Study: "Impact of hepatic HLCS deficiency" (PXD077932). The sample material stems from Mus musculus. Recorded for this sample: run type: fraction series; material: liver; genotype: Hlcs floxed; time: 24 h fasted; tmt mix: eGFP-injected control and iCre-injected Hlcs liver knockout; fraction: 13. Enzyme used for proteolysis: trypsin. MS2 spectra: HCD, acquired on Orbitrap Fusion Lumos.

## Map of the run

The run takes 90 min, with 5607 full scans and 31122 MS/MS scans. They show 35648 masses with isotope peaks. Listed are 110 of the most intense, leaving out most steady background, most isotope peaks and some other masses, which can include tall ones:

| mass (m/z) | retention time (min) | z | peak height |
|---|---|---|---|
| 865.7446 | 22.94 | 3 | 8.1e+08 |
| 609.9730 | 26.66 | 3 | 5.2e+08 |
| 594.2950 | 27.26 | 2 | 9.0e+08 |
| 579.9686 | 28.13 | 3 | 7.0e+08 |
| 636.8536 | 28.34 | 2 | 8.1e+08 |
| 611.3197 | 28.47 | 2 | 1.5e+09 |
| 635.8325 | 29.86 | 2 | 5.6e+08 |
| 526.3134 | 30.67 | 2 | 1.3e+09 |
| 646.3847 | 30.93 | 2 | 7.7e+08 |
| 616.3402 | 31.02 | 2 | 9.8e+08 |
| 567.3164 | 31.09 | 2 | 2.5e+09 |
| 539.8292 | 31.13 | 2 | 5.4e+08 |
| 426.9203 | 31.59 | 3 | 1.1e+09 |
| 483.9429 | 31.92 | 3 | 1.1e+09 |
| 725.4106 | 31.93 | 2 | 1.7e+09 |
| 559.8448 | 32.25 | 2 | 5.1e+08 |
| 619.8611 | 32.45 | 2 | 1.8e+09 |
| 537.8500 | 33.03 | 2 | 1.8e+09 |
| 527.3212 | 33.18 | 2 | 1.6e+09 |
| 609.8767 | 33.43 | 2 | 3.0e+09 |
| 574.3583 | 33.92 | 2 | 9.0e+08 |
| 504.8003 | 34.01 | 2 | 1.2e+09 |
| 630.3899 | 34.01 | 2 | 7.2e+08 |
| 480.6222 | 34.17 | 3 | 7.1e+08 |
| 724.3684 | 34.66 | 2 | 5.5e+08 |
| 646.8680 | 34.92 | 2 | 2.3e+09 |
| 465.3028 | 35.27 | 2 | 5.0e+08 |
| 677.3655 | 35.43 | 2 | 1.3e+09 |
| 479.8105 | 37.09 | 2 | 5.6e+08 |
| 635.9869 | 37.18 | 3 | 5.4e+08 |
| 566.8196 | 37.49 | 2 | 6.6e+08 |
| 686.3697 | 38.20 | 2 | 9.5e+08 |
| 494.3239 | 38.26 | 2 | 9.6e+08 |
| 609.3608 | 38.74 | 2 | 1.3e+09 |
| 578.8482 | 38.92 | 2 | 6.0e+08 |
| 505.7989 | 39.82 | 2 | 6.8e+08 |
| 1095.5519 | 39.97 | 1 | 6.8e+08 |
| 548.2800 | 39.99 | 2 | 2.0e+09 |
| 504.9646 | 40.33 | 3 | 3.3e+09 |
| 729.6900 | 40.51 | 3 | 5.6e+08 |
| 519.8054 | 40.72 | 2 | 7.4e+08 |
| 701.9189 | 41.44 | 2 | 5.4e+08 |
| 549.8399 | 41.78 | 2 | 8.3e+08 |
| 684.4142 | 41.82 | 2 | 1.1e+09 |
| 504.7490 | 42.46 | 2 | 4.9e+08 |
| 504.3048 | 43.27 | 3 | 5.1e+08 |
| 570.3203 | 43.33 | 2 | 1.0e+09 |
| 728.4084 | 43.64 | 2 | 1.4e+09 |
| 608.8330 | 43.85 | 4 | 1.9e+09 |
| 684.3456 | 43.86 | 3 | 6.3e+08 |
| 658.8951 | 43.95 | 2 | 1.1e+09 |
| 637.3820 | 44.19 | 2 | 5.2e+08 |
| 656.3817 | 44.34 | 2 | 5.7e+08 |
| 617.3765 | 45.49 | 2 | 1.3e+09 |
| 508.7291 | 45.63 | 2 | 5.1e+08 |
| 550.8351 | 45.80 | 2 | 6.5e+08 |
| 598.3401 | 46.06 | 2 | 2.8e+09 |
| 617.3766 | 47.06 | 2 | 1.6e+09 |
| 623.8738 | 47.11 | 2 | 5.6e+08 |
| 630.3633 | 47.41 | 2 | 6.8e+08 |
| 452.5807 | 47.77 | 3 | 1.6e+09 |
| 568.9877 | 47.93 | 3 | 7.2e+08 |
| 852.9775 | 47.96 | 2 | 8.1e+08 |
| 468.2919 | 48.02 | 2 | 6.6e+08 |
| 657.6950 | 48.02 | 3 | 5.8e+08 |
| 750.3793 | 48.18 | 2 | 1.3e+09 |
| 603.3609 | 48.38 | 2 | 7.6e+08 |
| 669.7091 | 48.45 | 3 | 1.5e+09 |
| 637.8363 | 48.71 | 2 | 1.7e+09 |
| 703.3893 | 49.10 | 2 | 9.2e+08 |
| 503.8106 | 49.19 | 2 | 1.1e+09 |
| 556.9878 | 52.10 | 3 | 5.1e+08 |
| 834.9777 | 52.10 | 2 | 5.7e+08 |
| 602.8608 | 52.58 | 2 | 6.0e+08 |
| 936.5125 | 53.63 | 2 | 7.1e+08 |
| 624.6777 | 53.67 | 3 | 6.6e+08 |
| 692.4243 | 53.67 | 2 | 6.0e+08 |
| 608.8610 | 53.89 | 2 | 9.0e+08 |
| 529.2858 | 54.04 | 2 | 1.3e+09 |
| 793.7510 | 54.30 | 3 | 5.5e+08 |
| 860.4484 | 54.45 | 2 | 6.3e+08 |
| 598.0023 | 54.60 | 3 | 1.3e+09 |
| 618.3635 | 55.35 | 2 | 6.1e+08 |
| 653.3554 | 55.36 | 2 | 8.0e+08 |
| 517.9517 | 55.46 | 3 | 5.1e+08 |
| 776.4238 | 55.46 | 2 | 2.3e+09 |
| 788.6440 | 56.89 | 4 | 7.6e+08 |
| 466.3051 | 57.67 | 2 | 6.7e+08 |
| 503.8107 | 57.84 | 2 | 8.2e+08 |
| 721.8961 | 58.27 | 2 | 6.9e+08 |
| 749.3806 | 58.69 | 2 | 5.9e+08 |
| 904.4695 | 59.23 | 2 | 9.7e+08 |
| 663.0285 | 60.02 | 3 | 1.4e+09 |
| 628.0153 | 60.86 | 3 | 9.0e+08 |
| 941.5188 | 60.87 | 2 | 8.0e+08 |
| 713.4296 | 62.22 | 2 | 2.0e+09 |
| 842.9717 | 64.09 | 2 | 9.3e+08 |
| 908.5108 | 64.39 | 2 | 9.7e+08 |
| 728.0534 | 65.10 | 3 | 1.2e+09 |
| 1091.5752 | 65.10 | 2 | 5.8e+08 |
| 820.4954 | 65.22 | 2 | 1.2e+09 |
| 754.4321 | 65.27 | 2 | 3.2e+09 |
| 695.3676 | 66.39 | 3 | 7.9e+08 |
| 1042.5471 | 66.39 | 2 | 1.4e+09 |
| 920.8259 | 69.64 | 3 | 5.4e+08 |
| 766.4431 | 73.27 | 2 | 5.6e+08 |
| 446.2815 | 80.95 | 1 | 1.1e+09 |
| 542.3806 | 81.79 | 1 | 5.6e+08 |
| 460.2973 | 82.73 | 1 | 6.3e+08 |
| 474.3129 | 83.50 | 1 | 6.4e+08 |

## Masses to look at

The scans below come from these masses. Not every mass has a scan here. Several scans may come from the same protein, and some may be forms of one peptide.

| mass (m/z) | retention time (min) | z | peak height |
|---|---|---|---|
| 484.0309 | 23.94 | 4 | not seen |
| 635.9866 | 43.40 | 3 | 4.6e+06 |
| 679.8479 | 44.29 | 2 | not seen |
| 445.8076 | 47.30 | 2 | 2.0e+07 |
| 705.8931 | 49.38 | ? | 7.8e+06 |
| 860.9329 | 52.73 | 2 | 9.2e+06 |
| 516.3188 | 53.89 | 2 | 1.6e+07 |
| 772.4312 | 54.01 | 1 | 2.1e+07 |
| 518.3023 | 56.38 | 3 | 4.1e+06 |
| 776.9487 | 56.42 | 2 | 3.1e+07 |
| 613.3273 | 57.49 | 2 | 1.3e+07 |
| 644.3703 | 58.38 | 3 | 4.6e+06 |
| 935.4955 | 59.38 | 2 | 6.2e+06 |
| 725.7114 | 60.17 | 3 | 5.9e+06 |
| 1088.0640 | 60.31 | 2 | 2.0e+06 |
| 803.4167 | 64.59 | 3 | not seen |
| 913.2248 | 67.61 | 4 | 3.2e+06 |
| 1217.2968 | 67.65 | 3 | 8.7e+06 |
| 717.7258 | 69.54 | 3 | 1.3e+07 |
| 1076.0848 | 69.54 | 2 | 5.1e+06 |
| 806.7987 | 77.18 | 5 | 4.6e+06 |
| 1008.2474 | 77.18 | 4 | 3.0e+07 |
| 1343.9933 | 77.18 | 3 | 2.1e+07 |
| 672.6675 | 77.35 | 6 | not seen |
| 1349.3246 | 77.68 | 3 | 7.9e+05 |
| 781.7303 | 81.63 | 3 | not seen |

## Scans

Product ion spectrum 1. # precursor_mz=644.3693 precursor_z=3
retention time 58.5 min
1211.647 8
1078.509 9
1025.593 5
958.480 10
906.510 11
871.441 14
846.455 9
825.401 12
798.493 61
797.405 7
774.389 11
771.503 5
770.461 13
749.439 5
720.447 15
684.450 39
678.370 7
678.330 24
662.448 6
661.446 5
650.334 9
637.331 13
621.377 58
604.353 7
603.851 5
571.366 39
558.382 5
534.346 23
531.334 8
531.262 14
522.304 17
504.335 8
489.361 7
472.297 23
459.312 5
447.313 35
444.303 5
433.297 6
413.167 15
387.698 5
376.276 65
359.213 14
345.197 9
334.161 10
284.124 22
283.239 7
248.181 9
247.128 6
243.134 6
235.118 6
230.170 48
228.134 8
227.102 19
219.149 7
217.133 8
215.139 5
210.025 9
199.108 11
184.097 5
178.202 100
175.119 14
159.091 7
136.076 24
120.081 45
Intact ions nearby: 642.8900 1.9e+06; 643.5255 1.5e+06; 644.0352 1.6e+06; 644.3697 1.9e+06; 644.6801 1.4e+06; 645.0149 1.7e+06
Peaks accounted for:
ion	m/z
y(1)	376.28
y(2)	447.31
y(3)	534.35
y(4)	621.38
y(5)	720.45
y(7)	906.51
b(1)	359.21
b(2)	472.30
b(3)	571.37
b(4)	684.45
b(5)	798.49
y(4)-NH3	604.35
a(2)	444.30
internal PEG	284.12
internal PEGE	413.17
cleaved tag	230.17
Peptide call: (tmt)-ELVLNPEGEVSSAK(tmt) with an M+1 precursor (confidence 99%)

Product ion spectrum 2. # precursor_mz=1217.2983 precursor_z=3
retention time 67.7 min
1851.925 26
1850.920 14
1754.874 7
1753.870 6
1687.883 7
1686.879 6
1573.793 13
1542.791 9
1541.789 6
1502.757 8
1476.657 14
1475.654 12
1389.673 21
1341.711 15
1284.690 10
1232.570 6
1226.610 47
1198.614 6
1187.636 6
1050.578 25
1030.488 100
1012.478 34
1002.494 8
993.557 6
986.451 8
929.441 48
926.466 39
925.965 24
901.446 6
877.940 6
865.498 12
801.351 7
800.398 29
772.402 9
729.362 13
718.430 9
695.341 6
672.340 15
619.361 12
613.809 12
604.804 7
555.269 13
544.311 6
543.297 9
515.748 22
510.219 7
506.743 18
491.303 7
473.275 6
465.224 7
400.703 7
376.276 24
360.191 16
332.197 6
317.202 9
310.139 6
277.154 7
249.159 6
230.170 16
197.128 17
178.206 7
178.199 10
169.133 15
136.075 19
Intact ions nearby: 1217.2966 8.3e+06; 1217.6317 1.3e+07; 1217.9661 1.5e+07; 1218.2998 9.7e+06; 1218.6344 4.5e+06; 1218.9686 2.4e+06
Peaks accounted for:
ion	m/z
y(1)	376.28
y(2)	491.30
y(3)	619.36
y(4)	718.43
y(5)	865.50
y(6)	993.56
y(7)	1050.58
y(8)	1187.64
y(9)	1284.69
y(10)	1341.71
y(12)	1541.79
y(14)	1753.87
y(15)	1850.92
y(15)^2+	925.97
b(1)	317.20
b(3)	543.30
b(4)	672.34
b(5)	729.36
b(6)	800.40
b(7)	929.44
b(8)	1030.49
b(10)	1226.61
b(11)	1389.67
b(12)	1502.76
b(13)	1573.79
b(14)	1686.88
b(8)-H2O	1012.48
a(6)	772.40
a(7)	901.45
a(8)	1002.49
a(10)	1198.61
internal PV-CO	169.13
internal PV	197.13
internal YL-CO	249.16
internal YL	277.15
internal PPD	310.14
internal PVY	360.19
internal PVYL	473.28
internal PPDAE	510.22
internal PVYLA	544.31
Y immonium	136.08
cleaved tag	230.17
y(15)^2+ isotope	926.47
y(12) isotope	1542.79
b(14) isotope	1687.88
y(14) isotope	1754.87
y(15) isotope	1851.93
Peptide call: (tmt)-SPEEGAETPVYLALLPPDAEGPHGQFVQDK(tmt) (confidence 99%)

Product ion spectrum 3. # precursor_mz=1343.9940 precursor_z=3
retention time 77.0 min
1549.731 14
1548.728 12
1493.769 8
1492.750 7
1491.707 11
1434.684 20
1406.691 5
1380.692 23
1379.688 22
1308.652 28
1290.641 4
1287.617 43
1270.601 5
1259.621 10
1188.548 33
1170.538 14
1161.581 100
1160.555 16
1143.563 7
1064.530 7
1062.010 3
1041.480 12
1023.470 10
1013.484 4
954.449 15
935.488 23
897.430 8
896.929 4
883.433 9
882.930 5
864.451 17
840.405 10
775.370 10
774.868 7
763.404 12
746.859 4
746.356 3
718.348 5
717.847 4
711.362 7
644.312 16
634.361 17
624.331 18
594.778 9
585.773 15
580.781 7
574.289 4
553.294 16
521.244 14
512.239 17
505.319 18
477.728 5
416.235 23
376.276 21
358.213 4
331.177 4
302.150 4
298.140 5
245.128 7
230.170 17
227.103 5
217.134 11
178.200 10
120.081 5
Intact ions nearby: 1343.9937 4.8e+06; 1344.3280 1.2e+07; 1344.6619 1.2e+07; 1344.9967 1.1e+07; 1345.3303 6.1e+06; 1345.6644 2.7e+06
Peaks accounted for:
ion	m/z
y(1)	376.28
y(2)	505.32
y(3)	634.36
y(4)	763.40
y(5)	864.45
y(6)	935.49
y(7)	1064.53
y(8)	1161.58
y(9)	1308.65
y(10)	1379.69
b(2)	416.24
b(3)	553.29
b(4)	624.33
b(5)	711.36
b(6)	840.41
b(7)	954.45
b(7)^2+	477.73
b(8)	1041.48
b(8)^2+	521.24
b(9)	1188.55
b(9)^2+	594.78
b(10)	1287.62
b(10)^2+	644.31
b(11)	1434.68
b(11)^2+	717.85
b(12)	1491.71
b(12)^2+	746.36
b(13)	1548.73
b(13)^2+	774.87
b(15)^2+	896.93
y(8)-H2O	1143.56
y(9)-H2O	1290.64
b(8)-H2O	1023.47
b(8)-H2O^2+	512.24
b(9)-H2O	1170.54
b(9)-H2O^2+	585.77
b(10)-NH3	1270.60
a(8)	1013.48
a(9)	1160.56
a(10)	1259.62
a(11)	1406.69
internal PF-CO	217.13
internal PE	227.10
internal PF	245.13
internal PEA	298.14
internal GPF	302.15
internal PFL	358.21
internal PFLTD	574.29
F immonium	120.08
cleaved tag	230.17
b(11)^2+ isotope	718.35
b(12)^2+ isotope	746.86
b(13)^2+ isotope	775.37
b(15)^2+ isotope	897.43
y(10) isotope	1380.69
b(13) isotope	1549.73
Peptide call: (tmt)-ADHASENSFVFGGPFLTDESSLLAFPEATEEEK(tmt) (confidence 99%)

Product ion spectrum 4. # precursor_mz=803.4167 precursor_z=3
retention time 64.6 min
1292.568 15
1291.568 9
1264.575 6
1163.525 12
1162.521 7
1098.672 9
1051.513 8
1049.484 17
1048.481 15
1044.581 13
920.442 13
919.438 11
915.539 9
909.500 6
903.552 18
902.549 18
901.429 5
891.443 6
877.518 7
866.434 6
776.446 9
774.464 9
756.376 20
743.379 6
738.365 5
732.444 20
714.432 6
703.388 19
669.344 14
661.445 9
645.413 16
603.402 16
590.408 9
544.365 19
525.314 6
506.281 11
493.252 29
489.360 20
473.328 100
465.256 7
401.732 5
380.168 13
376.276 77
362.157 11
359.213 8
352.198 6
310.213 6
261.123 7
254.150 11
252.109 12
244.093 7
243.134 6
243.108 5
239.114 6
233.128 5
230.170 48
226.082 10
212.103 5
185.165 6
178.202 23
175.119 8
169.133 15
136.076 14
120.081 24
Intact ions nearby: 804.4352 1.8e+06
Peaks accounted for:
ion	m/z
y(1)	376.28
y(2)	489.36
y(3)	590.41
y(4)	661.45
y(6)	877.52
b(2)	239.11
b(3)	352.20
b(8)	866.43
F immonium	120.08
cleaved tag	230.17
Peptide call: THLSEVQAFFENQSEATLK(tmt) (confidence 90%)

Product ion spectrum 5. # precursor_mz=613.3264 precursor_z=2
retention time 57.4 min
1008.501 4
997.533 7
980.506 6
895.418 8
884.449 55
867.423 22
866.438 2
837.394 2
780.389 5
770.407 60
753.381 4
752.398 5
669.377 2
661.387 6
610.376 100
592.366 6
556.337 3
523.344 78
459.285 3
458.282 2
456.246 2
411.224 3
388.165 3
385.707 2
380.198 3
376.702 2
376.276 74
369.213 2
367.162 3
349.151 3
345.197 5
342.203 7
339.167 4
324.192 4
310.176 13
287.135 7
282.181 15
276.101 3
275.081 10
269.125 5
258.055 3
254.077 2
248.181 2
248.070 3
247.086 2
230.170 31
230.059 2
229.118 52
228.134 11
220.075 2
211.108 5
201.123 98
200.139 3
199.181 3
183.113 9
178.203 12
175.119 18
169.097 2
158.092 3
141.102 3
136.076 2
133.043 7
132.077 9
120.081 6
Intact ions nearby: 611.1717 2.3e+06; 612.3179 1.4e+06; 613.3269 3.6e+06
Peaks accounted for:
ion	m/z
y(1)	376.28
y(2)	523.34
y(3)	610.38
y(4)	770.41
y(4)^2+	385.71
y(5)	884.45
y(6)	997.53
b(2)	229.12
b(3)	342.20
b(4)	456.25
y(3)-H2O	592.37
y(4)-H2O	752.40
y(4)-NH3	753.38
y(4)-H2O^2+	376.70
y(5)-H2O	866.44
y(5)-NH3	867.42
y(6)-NH3	980.51
b(2)-H2O	211.11
b(3)-H2O	324.19
a(2)	201.12
internal LN-CO	200.14
internal C(cam)S-CO	220.08
internal LN	228.13
internal C(cam)S-H2O	230.06
internal NC(cam)-CO	247.09
internal C(cam)S	248.07
internal NC(cam)	275.08
internal LNC(cam)	388.17
F immonium	120.08
C(cam) immonium	133.04
cleaved tag	230.17
Peptide call: DLLNC(cam)SFK(tmt) (confidence 99%)

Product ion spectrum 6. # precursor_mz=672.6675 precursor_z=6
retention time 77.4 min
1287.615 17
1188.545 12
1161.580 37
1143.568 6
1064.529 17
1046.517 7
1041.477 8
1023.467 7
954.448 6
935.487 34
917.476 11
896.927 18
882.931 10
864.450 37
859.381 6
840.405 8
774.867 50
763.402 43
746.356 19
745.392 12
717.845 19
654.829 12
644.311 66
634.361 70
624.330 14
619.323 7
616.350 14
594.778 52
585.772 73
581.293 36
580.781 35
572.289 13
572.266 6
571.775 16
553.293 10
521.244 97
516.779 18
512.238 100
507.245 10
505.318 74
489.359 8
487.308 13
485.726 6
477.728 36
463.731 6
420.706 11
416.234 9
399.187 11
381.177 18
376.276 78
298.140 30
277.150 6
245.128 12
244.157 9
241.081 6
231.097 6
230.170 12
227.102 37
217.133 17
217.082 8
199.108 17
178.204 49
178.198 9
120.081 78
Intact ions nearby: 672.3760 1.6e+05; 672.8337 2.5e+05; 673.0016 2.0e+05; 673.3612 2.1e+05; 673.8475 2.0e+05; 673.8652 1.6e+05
Peaks accounted for:
ion	m/z
y(1)	376.28
y(2)	505.32
y(3)	634.36
y(4)	763.40
y(5)	864.45
y(6)	935.49
y(7)	1064.53
y(8)	1161.58
y(8)^2+	581.29
y(9)^2+	654.83
b(2)	416.23
b(3)	553.29
b(3)^2+	277.15
b(4)	624.33
b(6)	840.41
b(6)^2+	420.71
b(7)	954.45
b(7)^2+	477.73
b(8)	1041.48
b(8)^2+	521.24
b(9)	1188.55
b(9)^2+	594.78
b(10)	1287.62
b(10)^2+	644.31
b(11)^2+	717.85
b(12)^2+	746.36
b(13)^2+	774.87
b(15)^2+	896.93
y(2)-H2O	487.31
y(2)-H2O^2+	244.16
y(3)-H2O	616.35
y(4)-H2O	745.39
y(6)-H2O	917.48
y(7)-H2O	1046.52
y(8)-H2O	1143.57
y(8)-H2O^2+	572.29
b(8)-H2O	1023.47
b(8)-H2O^2+	512.24
b(9)-H2O^2+	585.77
internal PE-CO	199.11
internal SE	217.08
internal PF-CO	217.13
internal PE	227.10
internal TE	231.10
internal PF	245.13
internal PEA	298.14
internal PEAT	399.19
F immonium	120.08
cleaved tag	230.17
Peptide call: (tmt)-ADHASENSFVFGGPFLTDESSLLAFPEATEEEK(tmt) with an M+1 precursor (confidence 99%)

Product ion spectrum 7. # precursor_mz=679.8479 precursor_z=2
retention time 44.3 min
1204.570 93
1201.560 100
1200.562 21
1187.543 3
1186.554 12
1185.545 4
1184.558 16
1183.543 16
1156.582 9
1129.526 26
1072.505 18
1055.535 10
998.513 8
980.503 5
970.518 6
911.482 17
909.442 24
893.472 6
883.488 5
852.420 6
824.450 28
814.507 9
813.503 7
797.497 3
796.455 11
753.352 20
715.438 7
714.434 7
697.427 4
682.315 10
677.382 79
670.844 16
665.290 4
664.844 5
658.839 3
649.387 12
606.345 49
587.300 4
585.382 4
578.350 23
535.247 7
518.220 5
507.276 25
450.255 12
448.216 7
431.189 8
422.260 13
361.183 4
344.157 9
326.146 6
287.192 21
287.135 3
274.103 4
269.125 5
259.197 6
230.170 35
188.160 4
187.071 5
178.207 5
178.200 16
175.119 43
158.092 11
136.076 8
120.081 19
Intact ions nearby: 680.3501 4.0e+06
Peaks accounted for:
ion	m/z
y(1)	175.12
y(3)	361.18
y(4)	448.22
y(5)	535.25
y(6)	682.32
y(7)	753.35
y(8)	852.42
y(9)	909.44
y(10)	1072.51
b(1)	287.19
b(2)	450.26
b(3)	507.28
b(4)	606.35
b(5)	677.38
b(6)	824.45
b(7)	911.48
b(8)	998.51
b(9)	1055.54
y(1)-NH3	158.09
y(2)-NH3	287.14
y(3)-NH3	344.16
y(4)-NH3	431.19
y(5)-NH3	518.22
y(6)-NH3	665.29
b(7)-H2O	893.47
b(8)-H2O	980.50
a(1)	259.20
a(2)	422.26
a(4)	578.35
a(5)	649.39
a(6)	796.46
a(7)	883.49
a(8)	970.52
precursor-H2O^2+	670.84
internal GE	187.07
internal SGE	274.10
F immonium	120.08
Y immonium	136.08
cleaved tag	230.17
Peptide call: (tmt)-GYGVAFSSGER (confidence 99%)

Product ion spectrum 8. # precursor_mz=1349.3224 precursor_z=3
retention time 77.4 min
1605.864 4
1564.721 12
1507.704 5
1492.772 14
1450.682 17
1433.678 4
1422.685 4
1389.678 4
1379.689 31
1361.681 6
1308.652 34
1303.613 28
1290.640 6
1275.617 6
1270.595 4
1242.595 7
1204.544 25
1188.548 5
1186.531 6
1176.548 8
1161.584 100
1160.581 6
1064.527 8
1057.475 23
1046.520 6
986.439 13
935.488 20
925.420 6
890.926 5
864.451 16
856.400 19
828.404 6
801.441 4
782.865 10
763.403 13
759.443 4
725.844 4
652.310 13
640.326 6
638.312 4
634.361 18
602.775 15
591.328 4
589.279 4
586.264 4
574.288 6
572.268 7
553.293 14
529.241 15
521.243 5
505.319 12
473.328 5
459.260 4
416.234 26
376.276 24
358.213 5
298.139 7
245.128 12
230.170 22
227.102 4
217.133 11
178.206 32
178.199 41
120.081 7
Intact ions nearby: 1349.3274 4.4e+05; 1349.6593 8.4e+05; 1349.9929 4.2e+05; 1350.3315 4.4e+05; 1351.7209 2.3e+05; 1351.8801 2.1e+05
Peaks accounted for:
ion	m/z
y(1)	376.28
y(2)	505.32
y(3)	634.36
y(4)	763.40
y(5)	864.45
y(6)	935.49
y(7)	1064.53
y(8)	1161.58
y(9)	1308.65
y(10)	1379.69
y(11)	1492.77
y(12)	1605.86
b(2)	416.23
b(4)	640.33
b(6)	856.40
b(8)	1057.48
b(8)^2+	529.24
b(9)	1204.54
b(9)^2+	602.78
b(10)	1303.61
b(10)^2+	652.31
b(11)	1450.68
b(11)^2+	725.84
b(12)	1507.70
b(13)	1564.72
b(13)^2+	782.87
y(7)-H2O	1046.52
y(9)-H2O	1290.64
y(10)-H2O	1361.68
b(9)-H2O	1186.53
a(6)	828.40
a(9)	1176.55
a(10)	1275.62
a(11)	1422.69
internal PF-CO	217.13
internal PE	227.10
internal PF	245.13
internal PEA	298.14
internal PFL	358.21
internal PFLT	459.26
internal PFLTD	574.29
F immonium	120.08
cleaved tag	230.17
Peptide call: (tmt)-ADH(ox)ASENSFVFGGPFLTDESSLLAFPEATEEEK(tmt) (confidence 35%); else anything else (confidence 65%)

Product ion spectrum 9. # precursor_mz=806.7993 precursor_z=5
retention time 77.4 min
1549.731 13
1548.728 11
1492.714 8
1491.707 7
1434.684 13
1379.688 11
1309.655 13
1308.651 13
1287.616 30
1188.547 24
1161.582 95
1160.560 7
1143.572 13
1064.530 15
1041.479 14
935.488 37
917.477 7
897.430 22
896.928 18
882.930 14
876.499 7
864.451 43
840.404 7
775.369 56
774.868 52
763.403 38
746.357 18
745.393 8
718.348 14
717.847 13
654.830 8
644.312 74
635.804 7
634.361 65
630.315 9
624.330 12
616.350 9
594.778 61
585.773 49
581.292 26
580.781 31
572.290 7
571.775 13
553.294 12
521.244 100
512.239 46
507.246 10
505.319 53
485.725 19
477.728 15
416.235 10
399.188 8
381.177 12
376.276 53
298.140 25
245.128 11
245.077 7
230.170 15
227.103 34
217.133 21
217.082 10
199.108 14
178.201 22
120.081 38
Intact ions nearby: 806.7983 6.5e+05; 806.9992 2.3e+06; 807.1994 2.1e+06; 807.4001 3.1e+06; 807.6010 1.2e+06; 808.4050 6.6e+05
The same neutral mass as scan 3, in a different charge state and at about the same time. Recurring here: scan 3's y(3), y(4), y(5), y(6), y(7), y(8), y(9) and y(10).
Peaks accounted for:
ion	m/z
y(1)	376.28
y(2)	505.32
y(3)	634.36
y(4)	763.40
y(5)	864.45
y(6)	935.49
y(7)	1064.53
y(8)	1161.58
y(8)^2+	581.29
y(9)	1308.65
y(9)^2+	654.83
y(10)	1379.69
b(2)	416.24
b(3)	553.29
b(4)	624.33
b(6)	840.40
b(7)^2+	477.73
b(8)	1041.48
b(8)^2+	521.24
b(9)	1188.55
b(9)^2+	594.78
b(10)	1287.62
b(10)^2+	644.31
b(11)	1434.68
b(11)^2+	717.85
b(12)	1491.71
b(12)^2+	746.36
b(13)	1548.73
b(13)^2+	774.87
b(15)^2+	896.93
y(3)-H2O	616.35
y(4)-H2O	745.39
y(6)-H2O	917.48
y(8)-H2O	1143.57
y(8)-H2O^2+	572.29
b(8)-H2O^2+	512.24
b(9)-H2O^2+	585.77
b(10)-NH3^2+	635.80
a(9)	1160.56
internal PE-CO	199.11
internal SE	217.08
internal PF-CO	217.13
internal PE	227.10
internal DE	245.08
internal PF	245.13
internal PEA	298.14
internal PEAT	399.19
F immonium	120.08
cleaved tag	230.17
b(11)^2+ isotope	718.35
b(13)^2+ isotope	775.37
b(15)^2+ isotope	897.43
y(9) isotope	1309.66
b(12) isotope	1492.71
b(13) isotope	1549.73
Peptide call: (tmt)-ADHASENSFVFGGPFLTDESSLLAFPEATEEEK(tmt) (confidence 95%)

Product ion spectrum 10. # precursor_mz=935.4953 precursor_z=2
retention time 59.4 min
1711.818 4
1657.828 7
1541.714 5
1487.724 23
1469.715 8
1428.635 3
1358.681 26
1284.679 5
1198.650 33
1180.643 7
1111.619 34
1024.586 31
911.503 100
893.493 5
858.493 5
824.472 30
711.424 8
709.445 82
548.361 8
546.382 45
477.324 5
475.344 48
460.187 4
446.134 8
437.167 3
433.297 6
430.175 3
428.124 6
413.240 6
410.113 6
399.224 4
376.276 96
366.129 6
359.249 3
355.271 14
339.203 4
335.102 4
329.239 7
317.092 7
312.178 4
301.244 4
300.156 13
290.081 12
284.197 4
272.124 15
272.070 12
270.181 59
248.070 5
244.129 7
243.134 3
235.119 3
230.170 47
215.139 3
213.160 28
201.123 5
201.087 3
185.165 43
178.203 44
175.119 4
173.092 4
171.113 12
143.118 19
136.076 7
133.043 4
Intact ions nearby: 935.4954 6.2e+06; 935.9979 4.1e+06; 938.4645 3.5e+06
Peaks accounted for:
ion	m/z
y(1)	376.28
y(2)	475.34
y(3)	546.38
y(4)	709.45
y(5)	824.47
y(6)	911.50
y(7)	1024.59
y(8)	1111.62
y(9)	1198.65
y(10)	1358.68
y(11)	1487.72
y(13)	1657.83
b(2)	213.16
b(3)	270.18
y(1)-NH3	359.25
y(6)-H2O	893.49
y(9)-H2O	1180.64
y(11)-H2O	1469.72
a(2)	185.17
internal IG-CO	143.12
internal IG	171.11
internal SI	201.12
internal IE-CO	215.14
internal IE	243.13
internal C(cam)S	248.07
internal EC(cam)-H2O	272.07
internal IGI	284.20
internal EC(cam)	290.08
internal GIE	300.16
internal C(cam)SS-H2O	317.09
internal C(cam)SS	335.10
internal SDY	366.13
internal IGIE	413.24
internal SDYA	437.17
internal GIEC(cam)	460.19
C(cam) immonium	133.04
Y immonium	136.08
cleaved tag	230.17
Peptide call: VIGIEC(cam)SSISDYAVK(tmt) (confidence 99%)

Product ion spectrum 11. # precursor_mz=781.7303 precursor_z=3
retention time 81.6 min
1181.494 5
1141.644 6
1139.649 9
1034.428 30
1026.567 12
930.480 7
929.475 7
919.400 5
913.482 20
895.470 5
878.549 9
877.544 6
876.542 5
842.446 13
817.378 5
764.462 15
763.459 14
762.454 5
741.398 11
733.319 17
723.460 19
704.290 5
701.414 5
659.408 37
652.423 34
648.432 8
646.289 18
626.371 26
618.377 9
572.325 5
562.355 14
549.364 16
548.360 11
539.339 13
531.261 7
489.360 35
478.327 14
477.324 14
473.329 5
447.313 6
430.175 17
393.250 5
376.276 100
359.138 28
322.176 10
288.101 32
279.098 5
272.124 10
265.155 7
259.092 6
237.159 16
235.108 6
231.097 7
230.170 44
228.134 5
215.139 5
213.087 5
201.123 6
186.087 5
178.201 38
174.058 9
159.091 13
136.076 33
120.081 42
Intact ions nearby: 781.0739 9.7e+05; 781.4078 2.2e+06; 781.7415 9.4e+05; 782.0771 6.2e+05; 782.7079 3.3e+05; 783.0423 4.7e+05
Peaks accounted for:
ion	m/z
y(1)	376.28
y(2)	539.34
y(3)	626.37
y(4)	741.40
y(5)	842.45
y(6)	913.48
y(7)	1026.57
y(8)	1139.65
b(1)	174.06
b(2)	288.10
b(3)	359.14
b(4)	430.18
y(6)-H2O	895.47
internal AAE	272.12
F immonium	120.08
Y immonium	136.08
cleaved tag	230.17
Peptide call: (ac)-MNAAAEAEFNILLATDSYK(tmt) (confidence 99%)

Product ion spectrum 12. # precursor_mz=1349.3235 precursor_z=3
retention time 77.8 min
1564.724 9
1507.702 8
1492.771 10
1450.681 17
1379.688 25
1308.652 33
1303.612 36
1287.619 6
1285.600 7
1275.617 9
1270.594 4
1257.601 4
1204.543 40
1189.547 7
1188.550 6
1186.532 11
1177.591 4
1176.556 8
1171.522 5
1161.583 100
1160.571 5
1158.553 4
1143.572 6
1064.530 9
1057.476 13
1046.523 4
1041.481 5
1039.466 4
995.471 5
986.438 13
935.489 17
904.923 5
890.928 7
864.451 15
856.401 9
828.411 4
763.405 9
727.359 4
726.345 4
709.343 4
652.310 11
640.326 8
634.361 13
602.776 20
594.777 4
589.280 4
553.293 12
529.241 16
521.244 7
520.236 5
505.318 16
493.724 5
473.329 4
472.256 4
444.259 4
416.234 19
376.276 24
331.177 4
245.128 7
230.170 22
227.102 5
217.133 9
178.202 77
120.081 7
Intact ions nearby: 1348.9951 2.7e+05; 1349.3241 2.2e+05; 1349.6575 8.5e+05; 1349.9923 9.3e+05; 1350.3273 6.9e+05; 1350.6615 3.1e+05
Peaks accounted for:
ion	m/z
y(1)	376.28
y(2)	505.32
y(3)	634.36
y(4)	763.41
y(5)	864.45
y(6)	935.49
y(7)	1064.53
y(8)	1161.58
y(9)	1308.65
y(10)	1379.69
y(11)	1492.77
b(2)	416.23
b(4)	640.33
b(5)	727.36
b(6)	856.40
b(8)	1057.48
b(8)^2+	529.24
b(9)	1204.54
b(9)^2+	602.78
b(10)	1303.61
b(10)^2+	652.31
b(11)	1450.68
b(12)	1507.70
b(13)	1564.72
b(15)^2+	904.92
y(7)-H2O	1046.52
y(8)-H2O	1143.57
b(5)-H2O	709.34
b(8)-H2O	1039.47
b(8)-H2O^2+	520.24
b(9)-H2O	1186.53
b(10)-H2O	1285.60
a(6)	828.41
a(9)	1176.56
a(10)	1275.62
internal PF-CO	217.13
internal PE	227.10
internal PF	245.13
F immonium	120.08
cleaved tag	230.17
Peptide call: (tmt)-ADH(ox)ASENSFVFGGPFLTDESSLLAFPEATEEEK(tmt) (confidence 30%); else anything else (confidence 70%)

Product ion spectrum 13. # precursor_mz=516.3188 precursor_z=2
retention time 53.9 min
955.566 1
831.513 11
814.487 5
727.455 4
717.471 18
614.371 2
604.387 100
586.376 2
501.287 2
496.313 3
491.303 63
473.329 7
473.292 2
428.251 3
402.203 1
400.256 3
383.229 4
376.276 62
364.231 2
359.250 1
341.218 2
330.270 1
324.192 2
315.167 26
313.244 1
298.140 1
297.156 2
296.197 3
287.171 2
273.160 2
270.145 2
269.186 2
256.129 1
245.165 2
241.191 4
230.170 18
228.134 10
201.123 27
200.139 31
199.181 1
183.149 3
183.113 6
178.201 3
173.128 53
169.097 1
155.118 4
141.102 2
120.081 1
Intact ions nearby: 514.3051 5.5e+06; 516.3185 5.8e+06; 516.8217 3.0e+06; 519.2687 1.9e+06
Peaks accounted for:
ion	m/z
y(1)	376.28
y(2)	491.30
y(3)	604.39
y(4)	717.47
y(5)	831.51
b(2)	201.12
b(3)	315.17
b(4)	428.25
y(1)-NH3	359.25
y(2)-H2O	473.29
y(3)-H2O	586.38
y(5)-NH3	814.49
b(2)-H2O	183.11
b(3)-H2O	297.16
b(3)-NH3	298.14
a(2)	173.13
a(3)	287.17
a(4)	400.26
internal LN-CO	200.14
internal LN	228.13
internal LNI	341.22
cleaved tag	230.17
Peptide call: SLNILDK(tmt) (confidence 98%)

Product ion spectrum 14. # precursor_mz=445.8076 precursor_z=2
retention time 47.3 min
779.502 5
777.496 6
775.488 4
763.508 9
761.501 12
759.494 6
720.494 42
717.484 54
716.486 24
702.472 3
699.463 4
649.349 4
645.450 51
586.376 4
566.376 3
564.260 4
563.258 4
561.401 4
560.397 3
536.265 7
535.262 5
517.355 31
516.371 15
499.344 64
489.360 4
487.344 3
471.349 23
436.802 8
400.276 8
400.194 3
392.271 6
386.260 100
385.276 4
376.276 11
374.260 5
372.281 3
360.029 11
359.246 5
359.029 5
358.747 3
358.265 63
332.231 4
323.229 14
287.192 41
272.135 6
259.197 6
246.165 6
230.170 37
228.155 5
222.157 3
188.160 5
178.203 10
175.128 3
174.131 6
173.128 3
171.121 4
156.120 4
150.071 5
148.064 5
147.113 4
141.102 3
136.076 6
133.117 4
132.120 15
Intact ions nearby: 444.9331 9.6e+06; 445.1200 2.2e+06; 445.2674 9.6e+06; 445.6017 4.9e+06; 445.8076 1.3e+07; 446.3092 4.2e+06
Peaks accounted for: nothing assigned
Peptide call: no confident match

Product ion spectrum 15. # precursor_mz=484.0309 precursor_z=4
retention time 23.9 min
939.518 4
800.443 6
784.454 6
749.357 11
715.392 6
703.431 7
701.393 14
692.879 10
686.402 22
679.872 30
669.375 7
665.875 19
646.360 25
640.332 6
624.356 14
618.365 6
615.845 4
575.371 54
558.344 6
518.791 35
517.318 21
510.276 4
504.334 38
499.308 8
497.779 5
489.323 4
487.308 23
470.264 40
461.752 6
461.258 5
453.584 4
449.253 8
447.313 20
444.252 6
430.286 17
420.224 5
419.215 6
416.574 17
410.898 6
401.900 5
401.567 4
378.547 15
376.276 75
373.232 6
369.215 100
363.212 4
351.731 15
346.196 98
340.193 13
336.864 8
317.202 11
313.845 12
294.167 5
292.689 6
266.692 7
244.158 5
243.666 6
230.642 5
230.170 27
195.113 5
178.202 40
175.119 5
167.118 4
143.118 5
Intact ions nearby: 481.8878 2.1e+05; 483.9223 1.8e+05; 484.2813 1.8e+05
Peaks accounted for:
ion	m/z
y(1)	376.28
y(2)	504.33
y(3)	575.37
y(4)	703.43
b(1)	317.20
b(2)	430.29
b(3)	517.32
b(4)	646.36
b(6)	939.52
b(6)^2+	470.26
b(6)^3+	313.85
b(7)^2+	518.79
b(7)^3+	346.20
b(8)^3+	378.55
b(9)^2+	615.85
b(9)^3+	410.90
b(10)^2+	679.87
b(10)^3+	453.58
b(11)^2+	715.39
y(2)-NH3	487.31
y(2)-NH3^2+	244.16
y(3)-NH3	558.34
y(4)-NH3	686.40
y(12)-NH3^2+	800.44
b(3)-H2O	499.31
b(6)-H2O^2+	461.26
b(6)-NH3^2+	461.75
b(7)-NH3^2+	510.28
a(3)	489.32
a(4)	618.37
internal PP-CO	167.12
internal PP	195.11
internal HR	294.17
internal PPPQ	420.22
cleaved tag	230.17
Peptide call: (tmt)-SISEHRPPPQAQK(tmt) (confidence 99%)

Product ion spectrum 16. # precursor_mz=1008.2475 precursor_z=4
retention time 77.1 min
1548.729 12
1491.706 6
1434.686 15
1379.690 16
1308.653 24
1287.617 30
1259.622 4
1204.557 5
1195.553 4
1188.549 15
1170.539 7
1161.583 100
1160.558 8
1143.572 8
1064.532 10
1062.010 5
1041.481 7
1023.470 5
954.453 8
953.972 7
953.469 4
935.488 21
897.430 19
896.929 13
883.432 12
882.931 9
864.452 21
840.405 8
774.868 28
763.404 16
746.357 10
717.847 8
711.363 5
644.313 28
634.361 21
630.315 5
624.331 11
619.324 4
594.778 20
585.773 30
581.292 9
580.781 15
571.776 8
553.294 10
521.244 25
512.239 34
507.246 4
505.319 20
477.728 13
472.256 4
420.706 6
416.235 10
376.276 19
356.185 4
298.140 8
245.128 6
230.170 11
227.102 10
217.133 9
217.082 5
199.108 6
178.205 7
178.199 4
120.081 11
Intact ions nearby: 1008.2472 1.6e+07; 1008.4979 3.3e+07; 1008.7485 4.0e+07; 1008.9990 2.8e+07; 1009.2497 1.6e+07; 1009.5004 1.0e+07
The same neutral mass as scan 3, in a different charge state and at about the same time. Recurring here: that scan's y(3), y(4), y(5), y(6), y(7), y(8), y(9) and y(10).
Peaks accounted for:
ion	m/z
y(1)	376.28
y(2)	505.32
y(3)	634.36
y(4)	763.40
y(5)	864.45
y(6)	935.49
y(7)	1064.53
y(8)	1161.58
y(8)^2+	581.29
y(9)	1308.65
y(10)	1379.69
b(2)	416.24
b(3)	553.29
b(4)	624.33
b(5)	711.36
b(5)^2+	356.19
b(6)	840.41
b(6)^2+	420.71
b(7)	954.45
b(7)^2+	477.73
b(8)	1041.48
b(8)^2+	521.24
b(9)	1188.55
b(9)^2+	594.78
b(10)	1287.62
b(10)^2+	644.31
b(11)	1434.69
b(11)^2+	717.85
b(12)	1491.71
b(12)^2+	746.36
b(13)	1548.73
b(13)^2+	774.87
b(15)^2+	896.93
b(16)^2+	953.47
y(8)-H2O	1143.57
b(8)-H2O	1023.47
b(8)-H2O^2+	512.24
b(9)-H2O	1170.54
b(9)-H2O^2+	585.77
b(21)-NH3^2+	1204.56
a(9)	1160.56
a(10)	1259.62
internal PE-CO	199.11
internal SE	217.08
internal PF-CO	217.13
internal PE	227.10
internal PF	245.13
internal PEA	298.14
F immonium	120.08
cleaved tag	230.17
b(15)^2+ isotope	897.43
b(16)^2+ isotope	953.97
Peptide call: (tmt)-ADHASENSFVFGGPFLTDESSLLAFPEATEEEK(tmt) (confidence 99%)

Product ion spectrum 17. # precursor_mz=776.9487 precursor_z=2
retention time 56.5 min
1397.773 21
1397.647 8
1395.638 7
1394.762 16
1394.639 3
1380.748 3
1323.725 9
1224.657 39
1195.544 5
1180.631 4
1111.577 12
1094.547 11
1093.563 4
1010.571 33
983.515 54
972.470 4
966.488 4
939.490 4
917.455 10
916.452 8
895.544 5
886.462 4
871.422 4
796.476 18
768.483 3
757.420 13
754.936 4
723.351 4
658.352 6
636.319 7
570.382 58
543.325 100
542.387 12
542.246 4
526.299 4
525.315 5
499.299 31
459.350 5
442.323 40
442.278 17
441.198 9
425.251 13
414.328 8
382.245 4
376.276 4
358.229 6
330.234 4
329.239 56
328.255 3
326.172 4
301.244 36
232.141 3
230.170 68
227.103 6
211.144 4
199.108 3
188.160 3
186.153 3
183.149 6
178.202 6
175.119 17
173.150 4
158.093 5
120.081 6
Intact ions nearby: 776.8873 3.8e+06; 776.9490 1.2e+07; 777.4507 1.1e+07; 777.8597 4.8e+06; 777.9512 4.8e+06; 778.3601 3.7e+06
Peaks accounted for:
ion	m/z
y(1)	175.12
y(2)	232.14
y(4)	442.28
y(5)	543.33
y(6)	658.35
y(7)	757.42
y(8)	886.46
y(9)	983.52
y(10)	1111.58
y(11)	1224.66
b(1)	329.24
b(2)	442.32
b(3)	570.38
b(5)	796.48
b(6)	895.54
b(7)	1010.57
y(1)-NH3	158.09
y(4)-NH3	425.25
y(5)-H2O	525.32
y(5)-NH3	526.30
y(9)-NH3	966.49
y(10)-H2O	1093.56
y(10)-NH3	1094.55
a(1)	301.24
a(2)	414.33
a(3)	542.39
a(5)	768.48
internal PL-CO	183.15
internal TP	199.11
internal PL	211.14
internal PE	227.10
internal PEV	326.17
internal PEVD	441.20
internal PEVDT	542.25
cleaved tag	230.17
Peptide call: (tmt)-VIQPEVDTPLGR (confidence 99%)

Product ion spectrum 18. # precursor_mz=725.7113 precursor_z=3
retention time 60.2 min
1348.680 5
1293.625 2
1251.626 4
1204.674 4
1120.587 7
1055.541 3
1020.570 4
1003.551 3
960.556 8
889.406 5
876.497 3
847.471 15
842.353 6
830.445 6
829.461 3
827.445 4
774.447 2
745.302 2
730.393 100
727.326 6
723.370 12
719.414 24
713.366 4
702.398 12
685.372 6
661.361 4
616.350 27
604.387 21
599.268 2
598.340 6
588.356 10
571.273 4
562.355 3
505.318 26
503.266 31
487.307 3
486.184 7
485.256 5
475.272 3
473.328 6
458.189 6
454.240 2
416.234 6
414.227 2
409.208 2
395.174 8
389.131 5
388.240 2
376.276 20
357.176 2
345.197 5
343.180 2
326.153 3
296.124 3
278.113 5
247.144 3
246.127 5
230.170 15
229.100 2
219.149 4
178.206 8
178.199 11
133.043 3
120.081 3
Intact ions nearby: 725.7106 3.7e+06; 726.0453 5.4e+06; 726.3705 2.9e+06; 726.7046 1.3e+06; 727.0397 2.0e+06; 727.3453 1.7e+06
Peaks accounted for:
ion	m/z
y(1)	376.28
y(2)	505.32
y(3)	604.39
y(4)	719.41
y(5)	847.47
y(6)	960.56
y(7)	1120.59
y(8)	1251.63
y(9)	1348.68
y(10)^2+	723.37
b(1)	345.20
b(2)	416.23
b(3)	503.27
b(4)	616.35
b(5)	730.39
b(6)	827.45
b(8)	1055.54
y(2)-H2O	487.31
y(5)-H2O	829.46
y(5)-NH3	830.45
b(3)-H2O	485.26
b(4)-H2O	598.34
b(5)-NH3	713.37
a(2)	388.24
a(3)	475.27
a(4)	588.36
a(5)	702.40
internal PM	229.10
internal PPM	326.15
internal LQD	357.18
internal PMC(cam)	389.13
internal PPMC(cam)	486.18
internal PPMC(cam)L	599.27
internal PPMC(cam)LQ	727.33
internal PMC(cam)LQD	745.30
C(cam) immonium	133.04
cleaved tag	230.17
Peptide call: (tmt)-DASINPPMC(cam)LQDVEK(tmt) (confidence 99%)

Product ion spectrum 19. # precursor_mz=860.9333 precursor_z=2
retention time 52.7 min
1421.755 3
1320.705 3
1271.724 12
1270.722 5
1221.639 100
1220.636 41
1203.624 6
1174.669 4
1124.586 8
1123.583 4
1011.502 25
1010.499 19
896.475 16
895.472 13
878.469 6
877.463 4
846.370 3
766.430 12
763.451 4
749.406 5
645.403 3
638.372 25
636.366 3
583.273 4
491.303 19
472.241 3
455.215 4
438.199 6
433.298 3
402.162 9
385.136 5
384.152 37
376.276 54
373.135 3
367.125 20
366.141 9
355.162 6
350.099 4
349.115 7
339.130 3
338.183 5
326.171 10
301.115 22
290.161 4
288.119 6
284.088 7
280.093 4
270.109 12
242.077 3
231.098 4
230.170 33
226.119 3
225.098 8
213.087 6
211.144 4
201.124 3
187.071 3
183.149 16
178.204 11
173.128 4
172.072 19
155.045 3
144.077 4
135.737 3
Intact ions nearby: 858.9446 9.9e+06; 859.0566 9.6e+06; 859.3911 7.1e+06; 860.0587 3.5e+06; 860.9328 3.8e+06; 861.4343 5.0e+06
Peaks accounted for:
ion	m/z
y(1)	376.28
y(2)	491.30
y(3)	638.37
y(4)	766.43
y(5)	895.47
y(6)	1010.50
y(7)	1123.58
y(8)	1220.64
b(2)	172.07
b(3)	301.12
b(4)	402.16
y(4)-NH3	749.41
y(5)-H2O	877.46
b(2)-NH3	155.05
b(3)-NH3	284.09
b(4)-H2O	384.15
b(4)-NH3	385.14
a(2)	144.08
internal TV-CO	173.13
internal PI-CO	183.15
internal GE	187.07
internal TV	201.12
internal PI	211.14
internal ET-H2O	213.09
internal ET	231.10
internal GET-H2O	270.11
internal GET	288.12
internal PID	326.17
internal DEQ	373.14
internal PIDE	455.22
internal PIDEQ	583.27
cleaved tag	230.17
Peptide call: NGETVPIDEQFDK(tmt) (confidence 99%)

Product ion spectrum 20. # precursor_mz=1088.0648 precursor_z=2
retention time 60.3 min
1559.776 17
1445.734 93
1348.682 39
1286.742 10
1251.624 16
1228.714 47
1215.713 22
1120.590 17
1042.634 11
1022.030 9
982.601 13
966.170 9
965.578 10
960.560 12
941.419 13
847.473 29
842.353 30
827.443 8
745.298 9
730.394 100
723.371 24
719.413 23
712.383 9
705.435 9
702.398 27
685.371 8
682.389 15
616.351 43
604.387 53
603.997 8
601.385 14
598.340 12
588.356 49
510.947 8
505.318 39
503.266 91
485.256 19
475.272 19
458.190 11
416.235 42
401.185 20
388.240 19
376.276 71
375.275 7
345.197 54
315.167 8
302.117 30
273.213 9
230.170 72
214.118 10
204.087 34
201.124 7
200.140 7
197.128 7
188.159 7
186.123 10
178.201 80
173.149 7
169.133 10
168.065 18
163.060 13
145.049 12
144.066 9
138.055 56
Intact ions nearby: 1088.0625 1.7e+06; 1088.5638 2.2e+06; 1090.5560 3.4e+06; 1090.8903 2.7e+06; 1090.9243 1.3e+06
Same neutral mass as scan 18, at another charge and at about the same time. The peaks in common include scan 18's y(3), y(4), y(5), y(6), y(7), y(8), y(9) and y(10)^2+.
Peaks accounted for:
ion	m/z
y(1)	376.28
y(2)	505.32
y(3)	604.39
y(4)	719.41
y(5)	847.47
y(6)	960.56
y(7)	1120.59
y(8)	1251.62
y(9)	1348.68
y(10)	1445.73
y(10)^2+	723.37
y(11)	1559.78
b(1)	345.20
b(2)	416.24
b(3)	503.27
b(4)	616.35
b(5)	730.39
b(6)	827.44
b(3)-H2O	485.26
b(4)-H2O	598.34
b(5)-H2O	712.38
a(2)	388.24
a(3)	475.27
a(4)	588.36
a(5)	702.40
internal SI	201.12
internal SIN	315.17
internal PMC(cam)LQD	745.30
cleaved tag	230.17
Peptide call: (tmt)-DASINPPMC(cam)LQDVEK(tmt) (confidence 99%)

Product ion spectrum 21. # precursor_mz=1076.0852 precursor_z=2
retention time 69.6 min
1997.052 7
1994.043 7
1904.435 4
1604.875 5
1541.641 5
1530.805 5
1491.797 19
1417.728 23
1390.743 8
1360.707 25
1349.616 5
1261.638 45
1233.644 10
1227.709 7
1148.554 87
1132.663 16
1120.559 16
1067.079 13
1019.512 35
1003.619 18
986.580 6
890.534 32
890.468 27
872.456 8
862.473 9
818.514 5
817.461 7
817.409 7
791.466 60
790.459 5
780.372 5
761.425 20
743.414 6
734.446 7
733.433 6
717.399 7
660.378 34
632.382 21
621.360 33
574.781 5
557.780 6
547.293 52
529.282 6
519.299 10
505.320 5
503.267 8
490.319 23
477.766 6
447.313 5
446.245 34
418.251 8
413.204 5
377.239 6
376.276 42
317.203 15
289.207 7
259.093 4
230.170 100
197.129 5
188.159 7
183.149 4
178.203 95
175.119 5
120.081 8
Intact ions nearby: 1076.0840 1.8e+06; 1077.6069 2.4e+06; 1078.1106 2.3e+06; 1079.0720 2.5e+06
Peaks accounted for:
ion	m/z
y(1)	376.28
y(2)	490.32
y(3)	621.36
y(4)	734.45
y(5)	791.47
y(6)	890.53
y(7)	1003.62
y(8)	1132.66
y(10)	1390.74
y(11)	1491.80
y(12)	1604.88
b(1)	317.20
b(2)	446.25
b(3)	547.29
b(4)	660.38
b(5)	761.43
b(6)	890.47
b(7)	1019.51
b(8)	1148.55
b(9)	1261.64
b(10)	1360.71
b(11)	1417.73
b(12)	1530.81
b(3)-H2O	529.28
b(5)-H2O	743.41
b(6)-H2O	872.46
a(1)	289.21
a(2)	418.25
a(3)	519.30
a(4)	632.38
a(5)	733.43
a(6)	862.47
a(8)	1120.56
a(9)	1233.64
precursor-H2O^2+	1067.08
internal EE	259.09
cleaved tag	230.17
Peptide call: (tmt)-SETITEEELVGLMNK(tmt) (confidence 99%)

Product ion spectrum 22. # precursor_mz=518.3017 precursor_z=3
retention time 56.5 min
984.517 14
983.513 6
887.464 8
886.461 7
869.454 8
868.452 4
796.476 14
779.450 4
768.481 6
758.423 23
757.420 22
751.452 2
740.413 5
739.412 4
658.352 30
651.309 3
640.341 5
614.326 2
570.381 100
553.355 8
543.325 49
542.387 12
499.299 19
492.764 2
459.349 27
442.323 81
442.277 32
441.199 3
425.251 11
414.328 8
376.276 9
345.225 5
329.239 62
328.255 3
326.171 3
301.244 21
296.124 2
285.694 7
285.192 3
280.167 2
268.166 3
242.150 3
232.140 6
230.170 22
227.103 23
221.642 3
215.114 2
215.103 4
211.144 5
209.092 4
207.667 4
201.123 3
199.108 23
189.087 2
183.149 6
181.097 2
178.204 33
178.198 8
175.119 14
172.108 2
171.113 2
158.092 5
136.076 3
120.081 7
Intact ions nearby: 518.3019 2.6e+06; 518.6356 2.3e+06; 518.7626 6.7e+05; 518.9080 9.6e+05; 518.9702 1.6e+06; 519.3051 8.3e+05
The same neutral mass as scan 17, at another charge and at about the same time. Shared peaks include scan 17's y(1), y(2), y(4), y(5), y(6), y(7), y(8) and y(9).
Peaks accounted for:
ion	m/z
y(1)	175.12
y(2)	232.14
y(3)	345.23
y(4)	442.28
y(4)^2+	221.64
y(5)	543.33
y(6)	658.35
y(7)	757.42
y(8)	886.46
y(9)	983.51
b(1)	329.24
b(2)	442.32
b(3)	570.38
b(5)	796.48
y(1)-NH3	158.09
y(2)-NH3	215.11
y(4)-NH3	425.25
y(6)-H2O	640.34
y(7)-H2O	739.41
y(8)-H2O	868.45
b(3)-NH3	553.36
b(5)-NH3	779.45
a(1)	301.24
a(2)	414.33
a(3)	542.39
a(5)	768.48
internal LG	171.11
internal TP-H2O	181.10
internal PL-CO	183.15
internal TP	199.11
internal PE-H2O	209.09
internal PL	211.14
internal VD	215.10
internal PE	227.10
internal IQ	242.15
internal PLG	268.17
internal PEV	326.17
internal PEVD	441.20
cleaved tag	230.17
Peptide call: (tmt)-VIQPEVDTPLGR (confidence 99%)

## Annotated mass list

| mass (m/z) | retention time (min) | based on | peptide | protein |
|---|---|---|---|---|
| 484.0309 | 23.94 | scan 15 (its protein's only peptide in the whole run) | (tmt)-SISEHRPPPQAQK(tmt) | Nhsl3 (rests on one peptide) |
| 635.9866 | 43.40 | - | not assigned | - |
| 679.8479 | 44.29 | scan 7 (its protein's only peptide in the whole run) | (tmt)-GYGVAFSSGER | a variant or close relative of Cyp2a4 (rests on one peptide) |
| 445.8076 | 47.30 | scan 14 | not assigned | - |
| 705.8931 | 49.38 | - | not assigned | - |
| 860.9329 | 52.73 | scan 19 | NGETVPIDEQFDK(tmt) | Kif5b |
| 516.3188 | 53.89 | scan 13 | SLNILDK(tmt) | Ces3b (or a close relative) |
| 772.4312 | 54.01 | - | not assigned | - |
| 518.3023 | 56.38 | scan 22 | (tmt)-VIQPEVDTPLGR | Ces3b |
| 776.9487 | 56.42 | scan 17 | (tmt)-VIQPEVDTPLGR | Ces3b |
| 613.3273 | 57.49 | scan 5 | DLLNC(cam)SFK(tmt) | Nampt |
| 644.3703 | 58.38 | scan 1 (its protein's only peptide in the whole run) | (tmt)-ELVLNPEGEVSSAK(tmt) with an M+1 precursor | Rbm12 (rests on one peptide) |
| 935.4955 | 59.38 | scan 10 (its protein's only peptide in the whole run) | VIGIEC(cam)SSISDYAVK(tmt) | Prmt1 (rests on one peptide) |
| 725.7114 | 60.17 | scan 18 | (tmt)-DASINPPMC(cam)LQDVEK(tmt) | Ces3b |
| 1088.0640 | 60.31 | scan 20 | (tmt)-DASINPPMC(cam)LQDVEK(tmt) | Ces3b |
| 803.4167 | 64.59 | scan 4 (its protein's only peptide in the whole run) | THLSEVQAFFENQSEATLK(tmt) | Lnpep (rests on one peptide) |
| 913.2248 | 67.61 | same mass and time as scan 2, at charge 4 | (tmt)-SPEEGAETPVYLALLPPDAEGPHGQFVQDK(tmt) | Cbr1 |
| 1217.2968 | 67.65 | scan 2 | (tmt)-SPEEGAETPVYLALLPPDAEGPHGQFVQDK(tmt) | Cbr1 |
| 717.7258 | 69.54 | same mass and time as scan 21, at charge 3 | (tmt)-SETITEEELVGLMNK(tmt) | Cbr1 |
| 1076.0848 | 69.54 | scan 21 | (tmt)-SETITEEELVGLMNK(tmt) | Cbr1 |
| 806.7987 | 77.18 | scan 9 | (tmt)-ADHASENSFVFGGPFLTDESSLLAFPEATEEEK(tmt) | Ces3b |
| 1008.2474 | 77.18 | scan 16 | (tmt)-ADHASENSFVFGGPFLTDESSLLAFPEATEEEK(tmt) | Ces3b |
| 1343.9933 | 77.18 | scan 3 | (tmt)-ADHASENSFVFGGPFLTDESSLLAFPEATEEEK(tmt) | Ces3b |
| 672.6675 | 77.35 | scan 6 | (tmt)-ADHASENSFVFGGPFLTDESSLLAFPEATEEEK(tmt) with an M+1 precursor | Ces3b |
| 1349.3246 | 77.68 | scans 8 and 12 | (tmt)-ADH(ox)ASENSFVFGGPFLTDESSLLAFPEATEEEK(tmt) (only a guess) | Ces3b, if the peptide is right |
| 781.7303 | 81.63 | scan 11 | (ac)-MNAAAEAEFNILLATDSYK(tmt) | Nampt |

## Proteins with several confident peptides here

- Scans 2 and 21: 2 peptides of Carbonyl reductase [NADPH] 1 (Cbr1, P48758). These scans cover residues 160-174 and 243-272 of its 277 residues.
- Scans 3, 6, 9, 13, 16, 17, 18, 20 and 22: 4 peptides of Carboxylesterase 3B (Ces3b, Q8VCU1). These scans cover residues 34-45, 92-106, 355-361 and 458-490 of its 571 residues. 1 of the peptides could also come from a close relative. Scans 8 and 12 may belong here too.
- Scans 5 and 11: 2 peptides of Nicotinamide phosphoribosyltransferase (Nampt, Q99KQ4). These scans cover residues 1-19 and 393-400 of its 491 residues.